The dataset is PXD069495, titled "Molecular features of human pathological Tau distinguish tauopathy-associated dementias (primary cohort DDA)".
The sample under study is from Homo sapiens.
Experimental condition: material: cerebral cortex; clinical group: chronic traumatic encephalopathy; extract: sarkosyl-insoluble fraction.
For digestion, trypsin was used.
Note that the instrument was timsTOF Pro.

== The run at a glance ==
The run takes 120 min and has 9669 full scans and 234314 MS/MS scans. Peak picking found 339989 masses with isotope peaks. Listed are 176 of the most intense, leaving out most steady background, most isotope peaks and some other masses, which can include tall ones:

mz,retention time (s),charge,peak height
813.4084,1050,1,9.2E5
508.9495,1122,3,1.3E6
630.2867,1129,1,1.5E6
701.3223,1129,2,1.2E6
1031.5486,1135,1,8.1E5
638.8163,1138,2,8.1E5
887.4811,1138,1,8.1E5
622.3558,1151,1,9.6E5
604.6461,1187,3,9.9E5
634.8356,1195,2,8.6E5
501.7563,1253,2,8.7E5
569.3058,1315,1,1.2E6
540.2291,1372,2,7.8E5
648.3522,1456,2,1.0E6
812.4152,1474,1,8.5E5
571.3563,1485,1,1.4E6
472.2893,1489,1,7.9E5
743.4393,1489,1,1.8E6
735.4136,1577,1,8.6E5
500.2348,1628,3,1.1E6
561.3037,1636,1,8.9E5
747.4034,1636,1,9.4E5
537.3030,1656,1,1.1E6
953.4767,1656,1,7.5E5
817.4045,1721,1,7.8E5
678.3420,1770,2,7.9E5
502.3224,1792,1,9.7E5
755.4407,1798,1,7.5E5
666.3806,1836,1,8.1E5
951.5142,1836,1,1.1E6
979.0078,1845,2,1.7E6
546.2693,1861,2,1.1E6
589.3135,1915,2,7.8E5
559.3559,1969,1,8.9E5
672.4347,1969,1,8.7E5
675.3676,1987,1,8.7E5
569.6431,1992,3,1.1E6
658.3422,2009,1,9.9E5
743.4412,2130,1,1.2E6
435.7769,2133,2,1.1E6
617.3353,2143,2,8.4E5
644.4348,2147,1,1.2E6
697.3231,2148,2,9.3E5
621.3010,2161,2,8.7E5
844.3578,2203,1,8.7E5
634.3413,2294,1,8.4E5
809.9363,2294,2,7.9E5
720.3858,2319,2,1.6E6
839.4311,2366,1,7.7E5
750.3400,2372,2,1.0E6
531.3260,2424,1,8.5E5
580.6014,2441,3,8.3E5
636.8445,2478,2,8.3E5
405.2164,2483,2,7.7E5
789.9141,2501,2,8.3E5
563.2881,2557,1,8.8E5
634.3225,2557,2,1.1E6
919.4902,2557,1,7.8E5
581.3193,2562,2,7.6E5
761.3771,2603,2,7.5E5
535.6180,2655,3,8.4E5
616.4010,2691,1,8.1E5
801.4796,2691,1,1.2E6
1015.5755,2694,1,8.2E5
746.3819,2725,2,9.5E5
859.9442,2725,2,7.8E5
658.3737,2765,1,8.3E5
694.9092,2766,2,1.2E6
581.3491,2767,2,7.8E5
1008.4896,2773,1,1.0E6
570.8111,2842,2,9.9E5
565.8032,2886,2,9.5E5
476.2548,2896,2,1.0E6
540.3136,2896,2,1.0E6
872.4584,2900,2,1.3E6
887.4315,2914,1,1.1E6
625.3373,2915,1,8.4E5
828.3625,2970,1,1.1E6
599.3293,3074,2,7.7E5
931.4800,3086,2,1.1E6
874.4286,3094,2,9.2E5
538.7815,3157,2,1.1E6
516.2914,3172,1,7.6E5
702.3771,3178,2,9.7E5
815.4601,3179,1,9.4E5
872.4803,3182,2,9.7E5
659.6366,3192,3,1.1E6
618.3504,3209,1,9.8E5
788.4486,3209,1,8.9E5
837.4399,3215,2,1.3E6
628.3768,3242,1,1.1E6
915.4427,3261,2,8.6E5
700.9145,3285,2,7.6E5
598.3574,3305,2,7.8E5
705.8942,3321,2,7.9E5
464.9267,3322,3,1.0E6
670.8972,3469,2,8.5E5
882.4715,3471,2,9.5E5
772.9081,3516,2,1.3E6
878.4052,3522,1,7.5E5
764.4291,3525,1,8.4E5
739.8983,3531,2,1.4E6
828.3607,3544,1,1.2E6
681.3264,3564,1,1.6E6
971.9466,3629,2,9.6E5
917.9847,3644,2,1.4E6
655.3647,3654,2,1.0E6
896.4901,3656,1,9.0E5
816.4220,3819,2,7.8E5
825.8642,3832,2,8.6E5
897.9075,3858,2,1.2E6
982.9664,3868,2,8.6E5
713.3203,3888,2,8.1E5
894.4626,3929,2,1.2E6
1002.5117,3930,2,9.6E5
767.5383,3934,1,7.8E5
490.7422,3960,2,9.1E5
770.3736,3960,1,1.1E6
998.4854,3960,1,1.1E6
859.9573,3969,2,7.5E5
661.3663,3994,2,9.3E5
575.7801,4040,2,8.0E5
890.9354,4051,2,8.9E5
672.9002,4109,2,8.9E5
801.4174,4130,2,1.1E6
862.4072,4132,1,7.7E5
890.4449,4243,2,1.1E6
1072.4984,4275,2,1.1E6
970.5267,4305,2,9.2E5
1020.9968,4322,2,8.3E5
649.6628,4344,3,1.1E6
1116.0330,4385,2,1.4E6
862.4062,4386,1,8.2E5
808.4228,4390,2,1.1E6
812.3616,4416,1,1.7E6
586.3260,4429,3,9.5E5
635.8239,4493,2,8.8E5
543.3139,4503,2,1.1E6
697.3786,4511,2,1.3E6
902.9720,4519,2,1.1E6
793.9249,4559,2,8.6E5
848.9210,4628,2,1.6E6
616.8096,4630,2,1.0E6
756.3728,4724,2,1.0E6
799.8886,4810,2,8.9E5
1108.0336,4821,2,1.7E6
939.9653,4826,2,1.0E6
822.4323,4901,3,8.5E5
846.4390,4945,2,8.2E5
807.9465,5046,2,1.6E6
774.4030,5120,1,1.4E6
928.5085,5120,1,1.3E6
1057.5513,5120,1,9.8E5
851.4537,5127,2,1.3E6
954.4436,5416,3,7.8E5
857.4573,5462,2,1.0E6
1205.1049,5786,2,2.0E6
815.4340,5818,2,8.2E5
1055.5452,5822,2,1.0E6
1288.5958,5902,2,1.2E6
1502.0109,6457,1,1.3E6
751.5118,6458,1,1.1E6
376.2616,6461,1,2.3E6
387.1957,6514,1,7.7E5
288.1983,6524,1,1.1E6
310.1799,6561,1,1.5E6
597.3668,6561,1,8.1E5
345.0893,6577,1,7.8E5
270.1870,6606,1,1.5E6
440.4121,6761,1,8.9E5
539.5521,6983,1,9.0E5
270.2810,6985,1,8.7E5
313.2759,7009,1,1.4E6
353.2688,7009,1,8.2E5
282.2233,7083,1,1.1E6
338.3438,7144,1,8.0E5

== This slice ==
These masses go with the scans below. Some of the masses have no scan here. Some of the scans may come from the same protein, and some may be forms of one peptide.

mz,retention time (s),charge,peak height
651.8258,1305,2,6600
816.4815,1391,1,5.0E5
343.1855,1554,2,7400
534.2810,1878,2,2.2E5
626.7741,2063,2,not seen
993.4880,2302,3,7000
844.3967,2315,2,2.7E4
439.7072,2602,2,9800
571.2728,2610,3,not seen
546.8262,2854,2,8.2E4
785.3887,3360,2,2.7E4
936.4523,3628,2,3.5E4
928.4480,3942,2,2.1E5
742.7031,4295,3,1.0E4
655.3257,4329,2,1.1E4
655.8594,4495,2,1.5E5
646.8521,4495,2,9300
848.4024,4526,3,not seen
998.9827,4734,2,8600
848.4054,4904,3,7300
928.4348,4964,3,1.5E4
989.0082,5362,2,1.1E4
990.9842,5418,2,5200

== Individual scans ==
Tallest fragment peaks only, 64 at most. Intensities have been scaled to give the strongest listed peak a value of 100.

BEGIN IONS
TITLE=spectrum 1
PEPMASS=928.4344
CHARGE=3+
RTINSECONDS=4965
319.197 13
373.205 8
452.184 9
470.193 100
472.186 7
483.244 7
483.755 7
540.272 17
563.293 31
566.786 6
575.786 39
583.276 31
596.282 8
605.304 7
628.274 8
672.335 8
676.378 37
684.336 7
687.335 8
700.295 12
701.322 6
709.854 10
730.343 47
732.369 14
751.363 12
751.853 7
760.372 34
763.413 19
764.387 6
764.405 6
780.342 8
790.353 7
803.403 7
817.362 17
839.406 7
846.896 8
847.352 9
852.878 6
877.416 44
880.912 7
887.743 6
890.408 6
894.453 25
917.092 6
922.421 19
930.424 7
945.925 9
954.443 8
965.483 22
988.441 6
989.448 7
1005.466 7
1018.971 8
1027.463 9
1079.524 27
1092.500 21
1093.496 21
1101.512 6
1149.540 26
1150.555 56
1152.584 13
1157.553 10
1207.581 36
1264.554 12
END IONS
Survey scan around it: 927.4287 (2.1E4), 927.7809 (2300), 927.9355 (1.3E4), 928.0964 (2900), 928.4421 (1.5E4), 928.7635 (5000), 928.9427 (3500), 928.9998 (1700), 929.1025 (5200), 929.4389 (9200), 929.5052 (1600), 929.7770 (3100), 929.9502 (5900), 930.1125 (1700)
Ions assigned: 763.413 = y7 | 1079.524 = y11 | 540.272 = y11++ | 1150.555 = y12 | 575.786 = y12++ | 1207.581 = y13 | 817.362 = b16++ | 852.878 = b17++ | 373.205 = y7-H2O++ | 566.786 = y12-H2O++ | 922.421 = p-H2O+++
What it could be: {"EEDPGHALEETPPSSGAAGSTTSTGKNR": "60%"}

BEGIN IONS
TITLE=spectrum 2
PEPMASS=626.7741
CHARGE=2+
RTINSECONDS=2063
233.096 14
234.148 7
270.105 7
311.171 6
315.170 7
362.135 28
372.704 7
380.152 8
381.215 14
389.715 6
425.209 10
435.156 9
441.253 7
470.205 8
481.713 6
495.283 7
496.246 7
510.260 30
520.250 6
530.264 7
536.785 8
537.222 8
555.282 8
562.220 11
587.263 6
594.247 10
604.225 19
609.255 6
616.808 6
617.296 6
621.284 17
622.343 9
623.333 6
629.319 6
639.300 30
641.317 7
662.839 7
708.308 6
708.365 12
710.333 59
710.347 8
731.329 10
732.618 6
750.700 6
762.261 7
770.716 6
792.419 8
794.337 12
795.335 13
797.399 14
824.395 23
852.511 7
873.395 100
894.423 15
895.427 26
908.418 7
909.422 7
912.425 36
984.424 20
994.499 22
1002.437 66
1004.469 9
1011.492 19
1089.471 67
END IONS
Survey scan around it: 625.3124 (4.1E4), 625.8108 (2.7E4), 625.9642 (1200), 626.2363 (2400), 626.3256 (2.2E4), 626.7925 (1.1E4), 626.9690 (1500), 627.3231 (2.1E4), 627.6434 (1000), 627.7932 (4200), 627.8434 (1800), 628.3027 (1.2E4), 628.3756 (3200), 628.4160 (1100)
Ions assigned: 234.148 = y2 | 381.215 = y3 | 510.260 = y4 | 639.300 = y5 | 710.333 = y6 | 873.395 = y7 | 1002.437 = y8 | 1089.471 = y9 | 380.152 = b3 | 621.284 = y5-H2O | 984.424 = y8-H2O | 233.096 = b2-H2O | 362.135 = b3-H2O
What it could be: {"YSEYAEEFSK": "99%"}

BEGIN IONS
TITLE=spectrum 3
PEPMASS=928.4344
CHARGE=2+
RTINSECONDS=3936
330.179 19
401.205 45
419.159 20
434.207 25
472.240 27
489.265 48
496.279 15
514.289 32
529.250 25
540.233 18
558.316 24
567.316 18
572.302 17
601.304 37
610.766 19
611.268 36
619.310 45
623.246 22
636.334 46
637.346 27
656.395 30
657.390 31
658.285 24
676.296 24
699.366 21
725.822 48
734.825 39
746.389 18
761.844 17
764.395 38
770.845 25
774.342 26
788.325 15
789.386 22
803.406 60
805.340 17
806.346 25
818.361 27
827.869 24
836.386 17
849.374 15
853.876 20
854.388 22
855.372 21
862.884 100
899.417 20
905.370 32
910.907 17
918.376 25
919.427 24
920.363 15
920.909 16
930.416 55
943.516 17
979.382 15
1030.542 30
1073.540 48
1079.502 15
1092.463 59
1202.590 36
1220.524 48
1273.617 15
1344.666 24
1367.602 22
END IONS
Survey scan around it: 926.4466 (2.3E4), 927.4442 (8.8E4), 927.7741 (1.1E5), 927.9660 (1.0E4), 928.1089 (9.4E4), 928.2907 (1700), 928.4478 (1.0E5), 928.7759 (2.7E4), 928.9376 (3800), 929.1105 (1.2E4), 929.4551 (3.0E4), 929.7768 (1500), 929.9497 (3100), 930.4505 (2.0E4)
Ions assigned: 489.265 = y5 | 636.334 = y6 | 764.395 = y7 | 419.159 = b4 | 676.296 = b6 | 805.340 = b7 | 979.382 = b8 | 1092.463 = b9 | 1220.524 = b10 | 610.766 = b10++ | 1367.602 = b11 | 734.825 = b12++ | 862.884 = b15++ | 472.240 = y5-NH3 | 619.310 = y6-NH3 | 746.389 = y7-H2O | 529.250 = b5-H2O | 658.285 = b6-H2O | 725.822 = b12-H2O++ | 818.361 = b14-H2O++ | 853.876 = b15-H2O++ | 919.427 = p-H2O++
What it could be: {"EGMTKEEC(pam)LQFTANAL": "99%"}

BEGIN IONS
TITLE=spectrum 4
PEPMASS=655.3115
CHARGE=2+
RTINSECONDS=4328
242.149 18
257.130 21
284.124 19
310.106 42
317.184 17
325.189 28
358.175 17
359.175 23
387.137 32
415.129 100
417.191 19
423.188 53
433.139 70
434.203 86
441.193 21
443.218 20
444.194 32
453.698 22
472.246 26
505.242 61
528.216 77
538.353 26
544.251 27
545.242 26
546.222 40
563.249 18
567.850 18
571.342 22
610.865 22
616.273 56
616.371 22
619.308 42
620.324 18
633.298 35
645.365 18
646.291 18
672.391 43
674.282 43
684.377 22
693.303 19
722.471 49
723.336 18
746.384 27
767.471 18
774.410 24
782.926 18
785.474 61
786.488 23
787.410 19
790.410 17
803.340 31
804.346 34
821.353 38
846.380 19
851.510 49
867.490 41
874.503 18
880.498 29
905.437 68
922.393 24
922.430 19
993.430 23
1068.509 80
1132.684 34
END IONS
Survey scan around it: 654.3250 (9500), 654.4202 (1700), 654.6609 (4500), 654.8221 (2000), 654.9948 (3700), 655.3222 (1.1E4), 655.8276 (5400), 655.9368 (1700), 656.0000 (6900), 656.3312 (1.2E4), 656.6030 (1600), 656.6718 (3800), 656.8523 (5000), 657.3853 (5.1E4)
Relative to scan 3, the neutral mass is about 546.25 Da lighter. Shifted by that mass: that scan's b8 to 433.139 (b3 here), b9 to 546.222 (b4 here), b10 to 674.282 (b5 here), b11 to 821.353 (b6 here).
Ions assigned: 317.184 = y3 | 433.139 = b3 | 546.222 = b4 | 674.282 = b5 | 821.353 = b6 | 922.393 = b7 | 993.430 = b8 | 472.246 = y5-NH3 | 619.308 = y6-NH3 | 746.384 = y7-H2O | 415.129 = b3-H2O | 528.216 = b4-H2O | 803.340 = b6-H2O | 646.291 = p-H2O++ | 358.175 = internal TANA | 434.203 = internal FTAN | 545.242 = internal EC(pam)LQ
What it could be: {"EEC(pam)LQFTANAL": "99%"}

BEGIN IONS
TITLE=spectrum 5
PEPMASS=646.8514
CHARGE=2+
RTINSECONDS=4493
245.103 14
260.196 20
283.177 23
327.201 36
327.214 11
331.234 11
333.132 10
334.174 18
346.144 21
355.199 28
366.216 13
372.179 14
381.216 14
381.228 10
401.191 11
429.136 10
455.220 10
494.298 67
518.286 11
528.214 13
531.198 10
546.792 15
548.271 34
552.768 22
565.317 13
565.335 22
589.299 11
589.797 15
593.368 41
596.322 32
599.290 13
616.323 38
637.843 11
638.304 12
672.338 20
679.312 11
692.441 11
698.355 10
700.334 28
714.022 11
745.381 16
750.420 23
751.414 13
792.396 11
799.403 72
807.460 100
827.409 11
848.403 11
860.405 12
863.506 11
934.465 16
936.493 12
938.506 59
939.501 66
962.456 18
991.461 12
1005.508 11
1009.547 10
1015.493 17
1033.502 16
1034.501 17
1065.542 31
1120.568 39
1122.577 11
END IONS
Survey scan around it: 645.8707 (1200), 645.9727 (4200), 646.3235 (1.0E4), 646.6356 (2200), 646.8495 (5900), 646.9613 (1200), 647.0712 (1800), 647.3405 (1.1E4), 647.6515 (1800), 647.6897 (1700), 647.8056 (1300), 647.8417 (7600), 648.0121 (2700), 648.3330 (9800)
Ions assigned: 260.196 = y2 | 331.234 = y3 | 494.298 = y4 | 593.368 = y5 | 692.441 = y6 | 807.460 = y7 | 938.506 = y8 | 1009.547 = y9 | 546.792 = y10++ | 596.322 = y11++ | 355.199 = b4 | 700.334 = b7 | 799.403 = b8 | 962.456 = b9 | 1033.502 = b10 | 1015.493 = b10-H2O | 327.201 = a4 | 672.338 = a7 | 934.465 = a9 | 1005.508 = a10 | 637.843 = p-H2O++ | 334.174 = internal VYA | 346.144 = internal MDV | 1034.501 = b10 iso1
What it could be: {"TVT(-h2o)AMDVVYALK": "80%", "T(-h2o)VTAMDVVYALK": "10%"}

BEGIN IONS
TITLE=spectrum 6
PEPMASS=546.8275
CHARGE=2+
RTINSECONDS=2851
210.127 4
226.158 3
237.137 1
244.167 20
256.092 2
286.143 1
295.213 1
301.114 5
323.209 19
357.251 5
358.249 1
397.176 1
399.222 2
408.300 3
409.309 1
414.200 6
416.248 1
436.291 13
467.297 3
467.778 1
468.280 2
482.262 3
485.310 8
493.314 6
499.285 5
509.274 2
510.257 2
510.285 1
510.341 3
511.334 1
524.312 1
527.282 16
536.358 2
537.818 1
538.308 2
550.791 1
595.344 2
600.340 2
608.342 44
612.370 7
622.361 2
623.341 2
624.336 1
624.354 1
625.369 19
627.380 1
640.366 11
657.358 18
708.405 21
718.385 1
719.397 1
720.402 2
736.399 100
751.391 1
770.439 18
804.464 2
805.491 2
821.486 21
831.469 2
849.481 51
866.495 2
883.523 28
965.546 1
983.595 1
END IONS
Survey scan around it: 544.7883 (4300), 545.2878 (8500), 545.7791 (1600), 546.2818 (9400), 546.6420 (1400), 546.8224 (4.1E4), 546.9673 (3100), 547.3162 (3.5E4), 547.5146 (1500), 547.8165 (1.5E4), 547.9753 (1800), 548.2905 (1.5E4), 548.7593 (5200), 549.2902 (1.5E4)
Ions assigned: none made
What it could be: unknown

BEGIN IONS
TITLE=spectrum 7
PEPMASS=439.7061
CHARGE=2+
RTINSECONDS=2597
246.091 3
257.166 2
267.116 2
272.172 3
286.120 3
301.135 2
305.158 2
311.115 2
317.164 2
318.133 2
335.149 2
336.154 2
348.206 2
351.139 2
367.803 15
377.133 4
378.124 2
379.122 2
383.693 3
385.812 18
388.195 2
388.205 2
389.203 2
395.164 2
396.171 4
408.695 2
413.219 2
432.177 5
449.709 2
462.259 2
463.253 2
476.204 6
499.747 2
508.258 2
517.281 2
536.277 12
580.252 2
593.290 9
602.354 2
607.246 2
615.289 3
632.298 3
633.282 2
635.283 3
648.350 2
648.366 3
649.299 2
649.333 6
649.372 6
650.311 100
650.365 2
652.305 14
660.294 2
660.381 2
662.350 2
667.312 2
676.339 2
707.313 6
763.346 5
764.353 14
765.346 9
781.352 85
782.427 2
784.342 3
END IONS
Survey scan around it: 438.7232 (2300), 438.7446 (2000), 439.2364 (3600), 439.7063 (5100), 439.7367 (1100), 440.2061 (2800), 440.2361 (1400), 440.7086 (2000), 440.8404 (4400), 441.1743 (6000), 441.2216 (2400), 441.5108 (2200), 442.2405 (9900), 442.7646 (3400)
Ions assigned: 593.290 = y5 | 650.311 = y6 | 781.352 = y7 | 286.120 = b3 | 388.205 = y3-NH3 | 633.282 = y6-NH3 | 246.091 = internal MGG | 377.133 = internal MGGM
What it could be: {"PMGGMMVR": "98%"}

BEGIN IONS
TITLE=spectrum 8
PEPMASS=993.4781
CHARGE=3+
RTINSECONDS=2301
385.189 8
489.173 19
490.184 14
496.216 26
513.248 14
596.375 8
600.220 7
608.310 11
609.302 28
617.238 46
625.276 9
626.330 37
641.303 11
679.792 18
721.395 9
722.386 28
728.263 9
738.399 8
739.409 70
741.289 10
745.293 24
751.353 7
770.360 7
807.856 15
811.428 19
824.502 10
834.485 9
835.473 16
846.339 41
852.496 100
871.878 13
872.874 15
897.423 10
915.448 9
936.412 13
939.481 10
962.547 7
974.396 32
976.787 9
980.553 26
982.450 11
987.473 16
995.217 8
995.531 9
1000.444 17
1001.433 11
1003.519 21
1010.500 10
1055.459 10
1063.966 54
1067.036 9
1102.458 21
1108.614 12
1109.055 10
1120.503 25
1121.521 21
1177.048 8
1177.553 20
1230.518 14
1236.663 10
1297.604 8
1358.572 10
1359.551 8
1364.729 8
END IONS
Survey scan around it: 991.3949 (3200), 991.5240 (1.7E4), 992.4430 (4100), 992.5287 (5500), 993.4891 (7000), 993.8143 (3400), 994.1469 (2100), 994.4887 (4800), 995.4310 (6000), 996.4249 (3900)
Ions assigned: 489.173 = y4 | 617.238 = y5 | 745.293 = y6 | 846.339 = y7 | 974.396 = y8 | 1102.458 = y9 | 1230.518 = y10 | 1358.572 = y11 | 679.792 = y11++ | 807.856 = y13++ | 871.878 = y14++ | 1063.966 = y17++ | 1120.503 = y18++ | 1177.048 = y19++ | 1297.604 = y21++ | 385.189 = b3 | 513.248 = b4 | 626.330 = b5 | 739.409 = b6 | 852.496 = b7 | 980.553 = b8 | 1108.614 = b9 | 1236.663 = b10 | 1364.729 = b11 | 728.263 = y6-NH3 | 1055.459 = y17-NH3++ | 496.216 = b4-NH3 | 608.310 = b5-H2O | 609.302 = b5-NH3 | 721.395 = b6-H2O | 722.386 = b6-NH3 | 834.485 = b7-H2O | 835.473 = b7-NH3 | 962.547 = b8-H2O | 824.502 = a7 | 987.473 = p-H2O+++ | 1177.553 = y19++ iso1
What it could be: {"QQQQLLIQQQQQQQQQQTQQN(deam)HMS": "85%"}

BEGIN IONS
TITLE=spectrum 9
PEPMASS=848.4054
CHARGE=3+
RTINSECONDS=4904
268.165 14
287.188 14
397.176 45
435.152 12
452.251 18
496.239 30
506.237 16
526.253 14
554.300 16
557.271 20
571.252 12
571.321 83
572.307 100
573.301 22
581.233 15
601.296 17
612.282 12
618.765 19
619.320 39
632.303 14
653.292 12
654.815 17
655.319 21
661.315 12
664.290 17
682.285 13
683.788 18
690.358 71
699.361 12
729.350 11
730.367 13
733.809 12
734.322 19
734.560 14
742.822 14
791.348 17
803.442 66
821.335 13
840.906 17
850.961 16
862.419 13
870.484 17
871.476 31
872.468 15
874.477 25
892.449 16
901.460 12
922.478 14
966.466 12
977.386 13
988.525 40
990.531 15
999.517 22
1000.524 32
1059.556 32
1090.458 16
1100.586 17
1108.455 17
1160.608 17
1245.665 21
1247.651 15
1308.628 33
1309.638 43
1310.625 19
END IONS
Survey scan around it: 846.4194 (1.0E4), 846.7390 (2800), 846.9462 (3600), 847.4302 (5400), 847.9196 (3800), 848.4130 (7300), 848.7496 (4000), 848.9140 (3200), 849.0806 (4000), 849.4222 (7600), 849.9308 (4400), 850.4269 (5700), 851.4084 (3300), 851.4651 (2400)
Ions assigned: 506.237 = y4 | 619.320 = y5 | 690.358 = y6 | 803.442 = y7 | 874.477 = y8 | 988.525 = y9 | 1059.556 = y10 | 1160.608 = y11 | 435.152 = b4 | 821.335 = b7 | 1108.455 = b9 | 618.765 = b10++ | 742.822 = b12++ | 1090.458 = b9-H2O | 683.788 = b11-NH3++ | 733.809 = b12-H2O++
What it could be: {"EGM(ox)TKEEC(pam)LQFTANALALAMER": "99%"}
Probably co-isolated: NSSYFVEWIPNNVK, 2+, precursor 848.92. Ions: 571.321 = y5 | 870.484 = y7 | 999.517 = y8 | 1245.665 = y10

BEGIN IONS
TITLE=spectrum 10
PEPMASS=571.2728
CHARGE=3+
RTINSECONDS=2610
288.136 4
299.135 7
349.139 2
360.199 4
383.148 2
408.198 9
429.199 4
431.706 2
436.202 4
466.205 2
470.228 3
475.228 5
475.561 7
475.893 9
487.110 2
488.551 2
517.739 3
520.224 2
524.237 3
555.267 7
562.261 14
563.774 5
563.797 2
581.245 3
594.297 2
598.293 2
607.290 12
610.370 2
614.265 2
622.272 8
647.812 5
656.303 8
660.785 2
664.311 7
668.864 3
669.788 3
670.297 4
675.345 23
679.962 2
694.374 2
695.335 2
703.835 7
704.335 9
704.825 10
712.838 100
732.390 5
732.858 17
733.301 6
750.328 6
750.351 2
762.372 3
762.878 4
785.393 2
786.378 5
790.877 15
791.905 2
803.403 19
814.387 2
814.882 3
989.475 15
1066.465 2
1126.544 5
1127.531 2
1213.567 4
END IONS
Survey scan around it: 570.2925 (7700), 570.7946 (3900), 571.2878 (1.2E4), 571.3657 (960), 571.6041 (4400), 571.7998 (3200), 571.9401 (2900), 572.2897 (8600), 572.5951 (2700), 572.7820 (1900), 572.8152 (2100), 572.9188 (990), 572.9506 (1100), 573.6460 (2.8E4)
Ions assigned: 360.199 = y3 | 475.228 = y4 | 562.261 = y5 | 675.345 = y6 | 803.403 = y7 | 989.475 = y8 | 1126.544 = y9 | 563.774 = y9++ | 1213.567 = y10 | 607.290 = y10++ | 664.311 = y11++ | 712.838 = y12++ | 475.561 = y12+++ | 762.372 = y13++ | 790.877 = y14++ | 288.136 = b3 | 785.393 = y7-H2O | 786.378 = y7-NH3 | 555.267 = y9-NH3++ | 598.293 = y10-H2O++ | 703.835 = y12-H2O++ | 704.335 = y12-NH3++ | 299.135 = internal PNS | 622.272 = internal PNSHW | 750.328 = internal PNSHWQ | 475.893 = y12+++ iso1 | 762.878 = y13++ iso1
What it could be: {"MGVPNSHWQLSDANR": "99%"}

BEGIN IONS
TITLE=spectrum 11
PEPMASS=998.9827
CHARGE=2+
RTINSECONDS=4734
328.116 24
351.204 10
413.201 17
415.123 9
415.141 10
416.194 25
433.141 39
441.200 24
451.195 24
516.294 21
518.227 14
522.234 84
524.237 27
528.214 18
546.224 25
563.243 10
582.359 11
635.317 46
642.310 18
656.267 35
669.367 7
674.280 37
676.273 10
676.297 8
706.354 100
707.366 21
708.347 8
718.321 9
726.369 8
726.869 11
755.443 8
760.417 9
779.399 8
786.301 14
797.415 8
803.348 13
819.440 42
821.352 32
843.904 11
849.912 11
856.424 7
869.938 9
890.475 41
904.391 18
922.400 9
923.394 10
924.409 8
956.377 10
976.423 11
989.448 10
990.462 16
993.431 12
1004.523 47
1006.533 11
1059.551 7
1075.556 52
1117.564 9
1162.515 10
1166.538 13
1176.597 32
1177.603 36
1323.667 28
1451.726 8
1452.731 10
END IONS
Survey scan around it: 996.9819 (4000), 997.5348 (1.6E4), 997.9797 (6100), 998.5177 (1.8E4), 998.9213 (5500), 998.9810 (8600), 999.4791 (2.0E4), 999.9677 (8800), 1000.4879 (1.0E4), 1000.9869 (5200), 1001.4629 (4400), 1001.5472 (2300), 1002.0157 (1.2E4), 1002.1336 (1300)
Compared with scan 4, the neutral mass is about 687.34 Da heavier. Shared peaks include that scan's b3, b4, b5, b6, b7 and b8. Moved by the same mass: scan 4's y3 to 1004.523 (y9 here).
Ions assigned: 451.195 = y3 | 522.234 = y4 | 635.317 = y5 | 706.354 = y6 | 819.440 = y7 | 890.475 = y8 | 1004.523 = y9 | 1075.556 = y10 | 1176.597 = y11 | 1323.667 = y12 | 1451.726 = y13 | 726.369 = y13++ | 869.938 = y15++ | 433.141 = b3 | 546.224 = b4 | 674.280 = b5 | 821.352 = b6 | 922.400 = b7 | 993.431 = b8 | 755.443 = y7-CH4SO | 415.123 = b3-H2O | 528.214 = b4-H2O | 656.267 = b5-H2O | 803.348 = b6-H2O | 904.391 = b7-H2O | 976.423 = b8-NH3 | 518.227 = a4 | 990.462 = p-NH3++ | 416.194 = internal C(pam)LQ | 726.869 = y13++ iso1 | 1177.603 = y11 iso1 | 1452.731 = y13 iso1
What it could be: {"EEC(pam)LQFTANALALAM(ox)ER": "99%"}

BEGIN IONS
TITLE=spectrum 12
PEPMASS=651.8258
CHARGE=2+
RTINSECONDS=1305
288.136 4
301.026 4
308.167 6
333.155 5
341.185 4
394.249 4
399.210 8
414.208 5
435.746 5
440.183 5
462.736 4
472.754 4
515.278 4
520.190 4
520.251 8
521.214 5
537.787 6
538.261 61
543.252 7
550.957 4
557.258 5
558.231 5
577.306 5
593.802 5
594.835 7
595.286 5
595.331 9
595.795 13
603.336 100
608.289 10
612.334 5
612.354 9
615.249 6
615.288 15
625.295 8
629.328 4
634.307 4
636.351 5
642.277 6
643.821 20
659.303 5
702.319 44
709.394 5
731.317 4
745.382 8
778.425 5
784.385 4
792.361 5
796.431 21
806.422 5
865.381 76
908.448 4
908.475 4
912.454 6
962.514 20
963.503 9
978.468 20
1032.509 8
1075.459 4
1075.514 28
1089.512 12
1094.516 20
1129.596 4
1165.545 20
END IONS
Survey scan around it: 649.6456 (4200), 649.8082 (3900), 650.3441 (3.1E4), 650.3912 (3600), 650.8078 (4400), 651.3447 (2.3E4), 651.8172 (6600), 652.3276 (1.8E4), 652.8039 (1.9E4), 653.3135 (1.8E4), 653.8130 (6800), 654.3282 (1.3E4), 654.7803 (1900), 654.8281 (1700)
Ions assigned: 399.210 = y3 | 615.288 = y5 | 702.319 = y6 | 865.381 = y7 | 978.468 = y8 | 1075.514 = y9 | 538.261 = y9++ | 595.286 = y10++
What it could be: {"LNPLYSSESHR": "99%"}

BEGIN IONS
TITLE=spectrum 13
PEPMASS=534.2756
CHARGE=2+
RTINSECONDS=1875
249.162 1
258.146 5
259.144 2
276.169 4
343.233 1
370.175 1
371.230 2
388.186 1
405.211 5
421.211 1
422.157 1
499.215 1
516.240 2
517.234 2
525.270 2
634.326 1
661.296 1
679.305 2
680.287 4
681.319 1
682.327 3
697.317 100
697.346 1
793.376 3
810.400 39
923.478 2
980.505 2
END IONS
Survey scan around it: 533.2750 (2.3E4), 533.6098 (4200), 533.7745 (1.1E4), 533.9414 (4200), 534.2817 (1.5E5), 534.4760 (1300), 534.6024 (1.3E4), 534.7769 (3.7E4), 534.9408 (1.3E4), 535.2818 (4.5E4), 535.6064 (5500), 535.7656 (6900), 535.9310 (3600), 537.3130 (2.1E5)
Ions assigned: 276.169 = y2 | 405.211 = y3 | 697.317 = y5 | 810.400 = y6 | 923.478 = y7 | 980.505 = y8 | 258.146 = b3 | 371.230 = b4 | 259.144 = y2-NH3 | 388.186 = y3-NH3 | 516.240 = y4-H2O | 517.234 = y4-NH3 | 679.305 = y5-H2O | 680.287 = y5-NH3 | 793.376 = y6-NH3 | 343.233 = a4 | 525.270 = p-H2O++ | 422.157 = internal YEE
What it could be: {"SGLIYEETR": "99%"}

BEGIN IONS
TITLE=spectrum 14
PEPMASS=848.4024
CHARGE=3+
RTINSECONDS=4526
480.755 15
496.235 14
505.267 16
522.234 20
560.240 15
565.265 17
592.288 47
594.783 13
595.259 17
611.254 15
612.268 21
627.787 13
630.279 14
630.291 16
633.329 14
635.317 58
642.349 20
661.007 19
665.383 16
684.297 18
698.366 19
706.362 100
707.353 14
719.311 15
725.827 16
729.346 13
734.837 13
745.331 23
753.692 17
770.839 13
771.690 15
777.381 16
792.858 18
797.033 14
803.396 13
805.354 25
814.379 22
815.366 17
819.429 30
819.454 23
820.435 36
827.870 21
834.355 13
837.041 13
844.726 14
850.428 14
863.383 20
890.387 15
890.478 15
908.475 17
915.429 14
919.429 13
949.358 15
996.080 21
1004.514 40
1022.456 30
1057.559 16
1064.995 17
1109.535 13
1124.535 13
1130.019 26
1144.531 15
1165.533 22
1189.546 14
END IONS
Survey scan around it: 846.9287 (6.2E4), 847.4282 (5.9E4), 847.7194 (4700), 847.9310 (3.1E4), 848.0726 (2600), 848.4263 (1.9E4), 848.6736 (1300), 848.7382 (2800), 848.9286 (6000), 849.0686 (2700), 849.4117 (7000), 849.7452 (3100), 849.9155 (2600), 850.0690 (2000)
Compared with scan 11, this peptide measures about 546.23 Da heavier. The peaks in common include that scan's y4, y5, y6, y7, y8 and y9.
Ions assigned: 522.234 = y4 | 635.317 = y5 | 706.362 = y6 | 819.429 = y7 | 890.478 = y8 | 1004.514 = y9 | 805.354 = b7 | 684.297 = b11++ | 734.837 = b12++ | 919.429 = b16++ | 1057.559 = y10-H2O | 725.827 = b12-H2O++
What it could be: {"EGMTKEEC(pam)LQFTANALALAM(ox)ER": "90%"}

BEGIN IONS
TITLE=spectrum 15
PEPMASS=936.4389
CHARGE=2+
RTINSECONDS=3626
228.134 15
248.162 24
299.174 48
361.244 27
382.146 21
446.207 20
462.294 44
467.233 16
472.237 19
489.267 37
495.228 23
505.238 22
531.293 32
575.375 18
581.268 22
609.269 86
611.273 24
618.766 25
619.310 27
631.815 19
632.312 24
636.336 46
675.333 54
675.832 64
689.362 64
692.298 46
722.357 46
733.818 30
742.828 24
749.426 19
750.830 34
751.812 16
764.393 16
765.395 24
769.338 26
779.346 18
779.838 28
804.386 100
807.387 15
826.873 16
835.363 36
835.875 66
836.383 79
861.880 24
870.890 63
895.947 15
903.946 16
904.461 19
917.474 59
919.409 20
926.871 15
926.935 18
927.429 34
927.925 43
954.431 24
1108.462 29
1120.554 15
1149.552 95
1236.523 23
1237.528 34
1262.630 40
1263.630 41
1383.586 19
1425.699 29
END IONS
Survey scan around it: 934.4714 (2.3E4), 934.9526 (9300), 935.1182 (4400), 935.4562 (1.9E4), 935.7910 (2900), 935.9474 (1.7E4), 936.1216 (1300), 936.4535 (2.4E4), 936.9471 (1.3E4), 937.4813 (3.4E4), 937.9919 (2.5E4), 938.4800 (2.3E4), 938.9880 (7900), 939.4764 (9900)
Relative to scan 3, this peptide measures about 16.01 Da heavier. Shared peaks include that scan's y5, y6 and y7. Shifted by that mass, divided by the ion's charge: that scan's b6 to 692.298, b9 to 1108.462, b10 to 1236.523, b10++ to 618.766, b11 to 1383.586.
Ions assigned: 489.267 = y5 | 636.336 = y6 | 764.393 = y7 | 692.298 = b6 | 1108.462 = b9 | 1236.523 = b10 | 618.766 = b10++ | 1383.586 = b11 | 742.828 = b12++ | 835.363 = b14++ | 870.890 = b15++ | 299.174 = y3-H2O | 472.237 = y5-NH3 | 619.310 = y6-NH3 | 733.818 = b12-H2O++ | 769.338 = b13-H2O++ | 861.880 = b15-H2O++ | 927.429 = p-H2O++ | 927.925 = p-NH3++ | 1237.528 = b10 iso1
What it could be: {"EGM(ox)TKEEC(pam)LQFTANAL": "80%"}

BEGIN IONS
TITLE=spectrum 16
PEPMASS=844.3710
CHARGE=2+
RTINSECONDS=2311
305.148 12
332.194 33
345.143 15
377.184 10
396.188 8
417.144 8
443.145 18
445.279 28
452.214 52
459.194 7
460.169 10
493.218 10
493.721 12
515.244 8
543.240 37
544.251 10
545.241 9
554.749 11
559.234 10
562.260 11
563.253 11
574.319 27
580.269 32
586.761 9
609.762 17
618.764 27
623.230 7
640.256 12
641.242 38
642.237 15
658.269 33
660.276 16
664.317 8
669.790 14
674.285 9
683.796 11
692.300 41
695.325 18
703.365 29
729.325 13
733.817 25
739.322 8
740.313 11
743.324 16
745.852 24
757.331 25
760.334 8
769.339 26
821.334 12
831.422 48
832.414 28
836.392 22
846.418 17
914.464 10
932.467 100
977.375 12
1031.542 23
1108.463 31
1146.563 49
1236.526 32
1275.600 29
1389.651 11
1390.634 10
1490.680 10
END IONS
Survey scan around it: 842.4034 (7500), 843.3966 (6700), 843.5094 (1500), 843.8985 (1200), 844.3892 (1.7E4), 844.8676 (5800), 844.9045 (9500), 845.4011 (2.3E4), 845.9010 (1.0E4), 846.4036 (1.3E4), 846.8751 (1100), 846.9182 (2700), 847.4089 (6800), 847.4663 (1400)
Against scan 9, this peptide measures about 855.47 Da lighter. Recurring here: scan 9's b7, b9 and b10++. Moved by the same mass: scan 9's y11 to 305.148 (y3 here).
Ions assigned: 305.148 = y3 | 452.214 = y4 | 580.269 = y5 | 563.253 = b5 | 692.300 = b6 | 821.334 = b7 | 1108.463 = b9 | 1236.526 = b10 | 618.764 = b10++ | 562.260 = y5-H2O | 417.144 = b4-H2O | 545.241 = b5-H2O | 674.285 = b6-H2O | 757.331 = b7-CH4SO | 977.375 = b8-H2O | 609.762 = b10-H2O++ | 683.796 = b11-NH3++ | 733.817 = b12-H2O++ | 769.339 = b13-H2O++ | 377.184 = internal M(ox)TK
What it could be: {"EGM(ox)TKEEC(pam)LQFTAN": "90%"}

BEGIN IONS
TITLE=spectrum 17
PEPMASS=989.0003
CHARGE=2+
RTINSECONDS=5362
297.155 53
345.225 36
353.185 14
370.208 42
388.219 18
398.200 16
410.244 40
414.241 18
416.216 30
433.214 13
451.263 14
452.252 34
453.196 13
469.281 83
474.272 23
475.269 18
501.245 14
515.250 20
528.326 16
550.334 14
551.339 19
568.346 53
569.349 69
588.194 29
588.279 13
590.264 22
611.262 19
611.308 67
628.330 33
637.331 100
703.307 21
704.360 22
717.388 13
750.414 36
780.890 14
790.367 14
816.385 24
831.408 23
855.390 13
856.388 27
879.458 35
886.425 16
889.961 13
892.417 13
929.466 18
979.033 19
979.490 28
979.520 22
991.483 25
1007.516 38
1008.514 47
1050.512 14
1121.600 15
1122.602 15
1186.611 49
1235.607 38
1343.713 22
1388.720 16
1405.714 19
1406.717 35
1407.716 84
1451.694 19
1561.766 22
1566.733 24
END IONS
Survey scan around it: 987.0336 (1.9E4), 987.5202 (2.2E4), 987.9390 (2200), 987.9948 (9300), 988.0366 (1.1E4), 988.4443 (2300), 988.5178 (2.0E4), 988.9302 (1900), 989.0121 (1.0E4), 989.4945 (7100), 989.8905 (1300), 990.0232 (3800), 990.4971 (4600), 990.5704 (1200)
Ions assigned: 501.245 = y3 | 588.279 = y4 | 703.307 = y5 | 816.385 = y6 | 929.466 = y7 | 1186.611 = y10 | 780.890 = y13++ | 416.216 = b4 | 590.264 = b5 | 790.367 = b7 | 1388.720 = b13 | 398.200 = b4-H2O | 388.219 = a4 | 979.490 = p-H2O++
What it could be: {"TSQVC(pam)SLGSLLLDSYYR via the M+1 peak": "99%"}

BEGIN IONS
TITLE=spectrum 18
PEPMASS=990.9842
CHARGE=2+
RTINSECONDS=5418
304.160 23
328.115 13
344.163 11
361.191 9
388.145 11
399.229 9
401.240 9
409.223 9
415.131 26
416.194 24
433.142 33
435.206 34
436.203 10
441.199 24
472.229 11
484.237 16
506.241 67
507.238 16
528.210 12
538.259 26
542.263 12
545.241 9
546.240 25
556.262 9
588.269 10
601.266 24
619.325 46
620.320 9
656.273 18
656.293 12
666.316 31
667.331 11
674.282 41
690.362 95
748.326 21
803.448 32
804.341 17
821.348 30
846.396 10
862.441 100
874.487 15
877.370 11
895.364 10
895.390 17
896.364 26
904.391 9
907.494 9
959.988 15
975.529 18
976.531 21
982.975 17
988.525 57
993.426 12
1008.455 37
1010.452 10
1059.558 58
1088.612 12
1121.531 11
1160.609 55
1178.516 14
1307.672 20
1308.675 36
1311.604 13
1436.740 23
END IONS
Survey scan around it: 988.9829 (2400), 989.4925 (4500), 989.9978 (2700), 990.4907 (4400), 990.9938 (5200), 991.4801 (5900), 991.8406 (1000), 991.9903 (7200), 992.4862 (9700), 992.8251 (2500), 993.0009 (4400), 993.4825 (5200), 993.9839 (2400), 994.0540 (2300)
Compared with scan 11, this peptide measures about 16.00 Da lighter. Recurring here: that scan's b3, b5, b6 and b8. Moved by the same mass: scan 11's y3 to 435.206, y4 to 506.241, y5 to 619.325, y6 to 690.362, y7 to 803.448.
Ions assigned: 304.160 = y2 | 435.206 = y3 | 506.241 = y4 | 619.325 = y5 | 690.362 = y6 | 803.448 = y7 | 874.487 = y8 | 988.525 = y9 | 1059.558 = y10 | 1160.609 = y11 | 1307.672 = y12 | 433.142 = b3 | 674.282 = b5 | 821.348 = b6 | 993.426 = b8 | 1178.516 = b10 | 415.131 = b3-H2O | 528.210 = b4-H2O | 656.273 = b5-H2O | 904.391 = b7-H2O | 416.194 = internal C(pam)LQ | 545.241 = internal EC(pam)LQ
What it could be: {"EEC(pam)LQFTANALALAMER": "99%"}

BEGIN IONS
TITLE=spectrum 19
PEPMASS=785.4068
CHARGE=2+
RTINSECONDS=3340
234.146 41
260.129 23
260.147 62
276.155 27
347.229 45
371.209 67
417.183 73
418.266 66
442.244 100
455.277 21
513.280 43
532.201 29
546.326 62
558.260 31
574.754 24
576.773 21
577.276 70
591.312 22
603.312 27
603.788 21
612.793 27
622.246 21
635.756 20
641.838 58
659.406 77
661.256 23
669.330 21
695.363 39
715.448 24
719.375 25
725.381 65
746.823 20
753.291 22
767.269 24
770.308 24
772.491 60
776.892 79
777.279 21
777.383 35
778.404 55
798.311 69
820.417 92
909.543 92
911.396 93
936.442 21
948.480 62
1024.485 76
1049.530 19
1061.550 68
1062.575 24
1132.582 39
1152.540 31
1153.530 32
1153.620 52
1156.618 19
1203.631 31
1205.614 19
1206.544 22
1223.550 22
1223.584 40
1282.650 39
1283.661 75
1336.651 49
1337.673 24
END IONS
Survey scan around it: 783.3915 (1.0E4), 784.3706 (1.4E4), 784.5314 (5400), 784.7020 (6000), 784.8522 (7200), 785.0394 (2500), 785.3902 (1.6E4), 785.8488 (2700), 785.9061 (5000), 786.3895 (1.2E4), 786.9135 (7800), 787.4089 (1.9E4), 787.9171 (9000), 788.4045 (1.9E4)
Ions assigned: 234.146 = y2 | 347.229 = y3 | 418.266 = y4 | 546.326 = y5 | 659.406 = y6 | 772.491 = y7 | 909.543 = y8 | 455.277 = y8++ | 1153.620 = y10 | 1282.650 = y11 | 641.838 = y11++ | 417.183 = b3 | 532.201 = b4 | 661.256 = b5 | 798.311 = b6 | 911.396 = b7 | 1024.485 = b8 | 1152.540 = b9 | 576.773 = b9++ | 1223.584 = b10 | 1336.651 = b11 | 1206.544 = b10-NH3 | 603.788 = b10-NH3++ | 260.147 = a2 | 776.892 = p-NH3++
What it could be: {"C(pam)LEDEHLLQAISK": "99%"}

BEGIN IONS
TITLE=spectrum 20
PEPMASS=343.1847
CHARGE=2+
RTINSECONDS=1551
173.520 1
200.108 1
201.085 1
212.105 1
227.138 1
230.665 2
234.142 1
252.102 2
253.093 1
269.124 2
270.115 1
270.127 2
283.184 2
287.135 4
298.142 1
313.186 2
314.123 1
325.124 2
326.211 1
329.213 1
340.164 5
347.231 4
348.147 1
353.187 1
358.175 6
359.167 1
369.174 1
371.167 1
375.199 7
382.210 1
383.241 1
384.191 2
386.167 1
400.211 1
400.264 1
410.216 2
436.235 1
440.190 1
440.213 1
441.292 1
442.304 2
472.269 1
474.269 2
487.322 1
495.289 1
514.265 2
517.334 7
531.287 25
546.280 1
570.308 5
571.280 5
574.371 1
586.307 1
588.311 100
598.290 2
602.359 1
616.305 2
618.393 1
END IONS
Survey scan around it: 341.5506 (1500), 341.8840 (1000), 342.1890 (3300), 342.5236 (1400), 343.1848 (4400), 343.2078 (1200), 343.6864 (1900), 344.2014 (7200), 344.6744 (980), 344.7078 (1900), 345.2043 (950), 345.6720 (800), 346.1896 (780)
Ions assigned: 375.199 = y3 | 474.269 = y4 | 531.287 = y5 | 588.311 = y6 | 212.105 = b3 | 382.210 = b5 | 287.135 = y2-NH3 | 358.175 = y3-NH3 | 514.265 = y5-NH3 | 571.280 = y6-NH3
What it could be: {"PGGVAER": "99%"}

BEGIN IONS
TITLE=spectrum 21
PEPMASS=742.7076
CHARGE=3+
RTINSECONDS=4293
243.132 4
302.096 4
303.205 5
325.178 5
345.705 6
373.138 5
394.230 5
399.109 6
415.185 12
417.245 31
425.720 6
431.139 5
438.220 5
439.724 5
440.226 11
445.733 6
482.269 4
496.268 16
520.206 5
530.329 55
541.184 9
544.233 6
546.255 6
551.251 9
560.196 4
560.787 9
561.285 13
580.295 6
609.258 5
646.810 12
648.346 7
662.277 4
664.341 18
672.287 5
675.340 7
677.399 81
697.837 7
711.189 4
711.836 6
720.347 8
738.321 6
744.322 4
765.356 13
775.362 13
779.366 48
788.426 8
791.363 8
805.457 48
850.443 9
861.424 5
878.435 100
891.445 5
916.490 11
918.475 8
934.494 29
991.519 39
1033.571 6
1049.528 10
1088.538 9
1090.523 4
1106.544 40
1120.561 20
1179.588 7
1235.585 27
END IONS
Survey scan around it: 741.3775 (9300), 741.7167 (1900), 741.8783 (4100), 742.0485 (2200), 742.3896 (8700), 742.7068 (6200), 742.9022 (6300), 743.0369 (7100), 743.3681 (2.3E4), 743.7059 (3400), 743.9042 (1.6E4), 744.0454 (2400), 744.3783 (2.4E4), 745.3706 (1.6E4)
Ions assigned: none made
What it could be: unassigned

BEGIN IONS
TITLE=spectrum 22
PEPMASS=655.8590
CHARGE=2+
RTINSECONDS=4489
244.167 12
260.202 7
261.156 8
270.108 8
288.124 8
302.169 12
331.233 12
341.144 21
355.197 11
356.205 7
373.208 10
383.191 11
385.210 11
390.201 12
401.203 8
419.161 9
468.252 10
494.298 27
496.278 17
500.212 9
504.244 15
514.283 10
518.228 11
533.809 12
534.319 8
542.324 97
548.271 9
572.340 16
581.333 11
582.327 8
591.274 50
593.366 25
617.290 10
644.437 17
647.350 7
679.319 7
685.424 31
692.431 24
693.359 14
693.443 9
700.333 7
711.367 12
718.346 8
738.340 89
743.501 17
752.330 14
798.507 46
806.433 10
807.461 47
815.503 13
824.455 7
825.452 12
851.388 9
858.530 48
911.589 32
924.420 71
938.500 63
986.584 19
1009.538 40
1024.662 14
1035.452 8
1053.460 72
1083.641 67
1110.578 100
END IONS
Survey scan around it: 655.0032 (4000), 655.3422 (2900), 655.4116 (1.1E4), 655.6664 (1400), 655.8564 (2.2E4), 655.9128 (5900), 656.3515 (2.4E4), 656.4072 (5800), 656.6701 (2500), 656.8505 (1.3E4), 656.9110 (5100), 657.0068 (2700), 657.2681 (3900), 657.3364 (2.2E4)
Ions assigned: 260.202 = y2 | 331.233 = y3 | 494.298 = y4 | 593.366 = y5 | 692.431 = y6 | 807.461 = y7 | 938.500 = y8 | 1009.538 = y9 | 1110.578 = y10 | 302.169 = b3 | 373.208 = b4 | 504.244 = b5 | 718.346 = b7 | 355.197 = b4-H2O | 700.333 = b7-H2O | 647.350 = p-NH3++ | 419.161 = internal TAMD
What it could be: {"TVTAMDVVYALK": "99%"}

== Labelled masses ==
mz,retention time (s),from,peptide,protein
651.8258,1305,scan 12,LNPLYSSESHR,MTMR6
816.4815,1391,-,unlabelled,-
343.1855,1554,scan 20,PGGVAER,LIN7A
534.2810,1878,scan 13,SGLIYEETR,H4C1
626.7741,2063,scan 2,YSEYAEEFSK,MTMR6
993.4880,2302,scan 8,QQQQLLIQQQQQQQQQQTQQN(deam)HMS,LIN7A
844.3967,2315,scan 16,EGM(ox)TKEEC(pam)LQFTAN,PSMB6
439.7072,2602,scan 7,PMGGMMVR,PSMB6
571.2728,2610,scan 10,MGVPNSHWQLSDANR,MTMR6
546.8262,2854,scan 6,unlabelled,-
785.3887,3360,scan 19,C(pam)LEDEHLLQAISK,MTMR6
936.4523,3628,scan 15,EGM(ox)TKEEC(pam)LQFTANAL (uncertain),"PSMB6, if the peptide is right"
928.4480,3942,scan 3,EGMTKEEC(pam)LQFTANAL,PSMB6
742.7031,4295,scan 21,unlabelled,-
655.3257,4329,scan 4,EEC(pam)LQFTANAL,PSMB6
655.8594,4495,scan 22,TVTAMDVVYALK,H4C1
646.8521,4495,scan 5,TVT(-h2o)AMDVVYALK (site uncertain),H4C1
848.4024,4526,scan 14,EGMTKEEC(pam)LQFTANALALAM(ox)ER,PSMB6
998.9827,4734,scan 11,EEC(pam)LQFTANALALAM(ox)ER,PSMB6
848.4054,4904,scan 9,EGM(ox)TKEEC(pam)LQFTANALALAMER,PSMB6
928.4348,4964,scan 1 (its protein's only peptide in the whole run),EEDPGHALEETPPSSGAAGSTTSTGKNR (uncertain),"GBX2, if the peptide is right (rests on one peptide)"
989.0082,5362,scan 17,TSQVC(pam)SLGSLLLDSYYR via the M+1 peak,MTMR6
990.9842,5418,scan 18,EEC(pam)LQFTANALALAMER,PSMB6

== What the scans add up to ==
- Scans 2, 10, 12, 17 and 19: 5 peptides of Phosphatidylinositol-3,5-bisphosphate 3-phosphatase MTMR6 (MTMR6, Q9Y217). These scans cover residues 137-151, 214-226, 343-359, 469-479 and 595-604 of its 621 residues.
- Scans 3, 4, 7, 9, 11, 14, 16 and 18: 6 peptides of Proteasome subunit beta type-6 (PSMB6, P28072). These scans cover residues 149-156 and 179-200 of its 239 residues. Scan 15 may belong here too.
- Scans 5, 13 and 22: 2 peptides of Histone H4 (H4C1, P62805). These scans cover residues 48-56 and 81-92 of its 103 residues.
- Scans 8 and 20: 2 peptides of Protein lin-7 homolog A (LIN7A, O14910). These scans cover residues 139-145 and 210-233 of its 233 residues.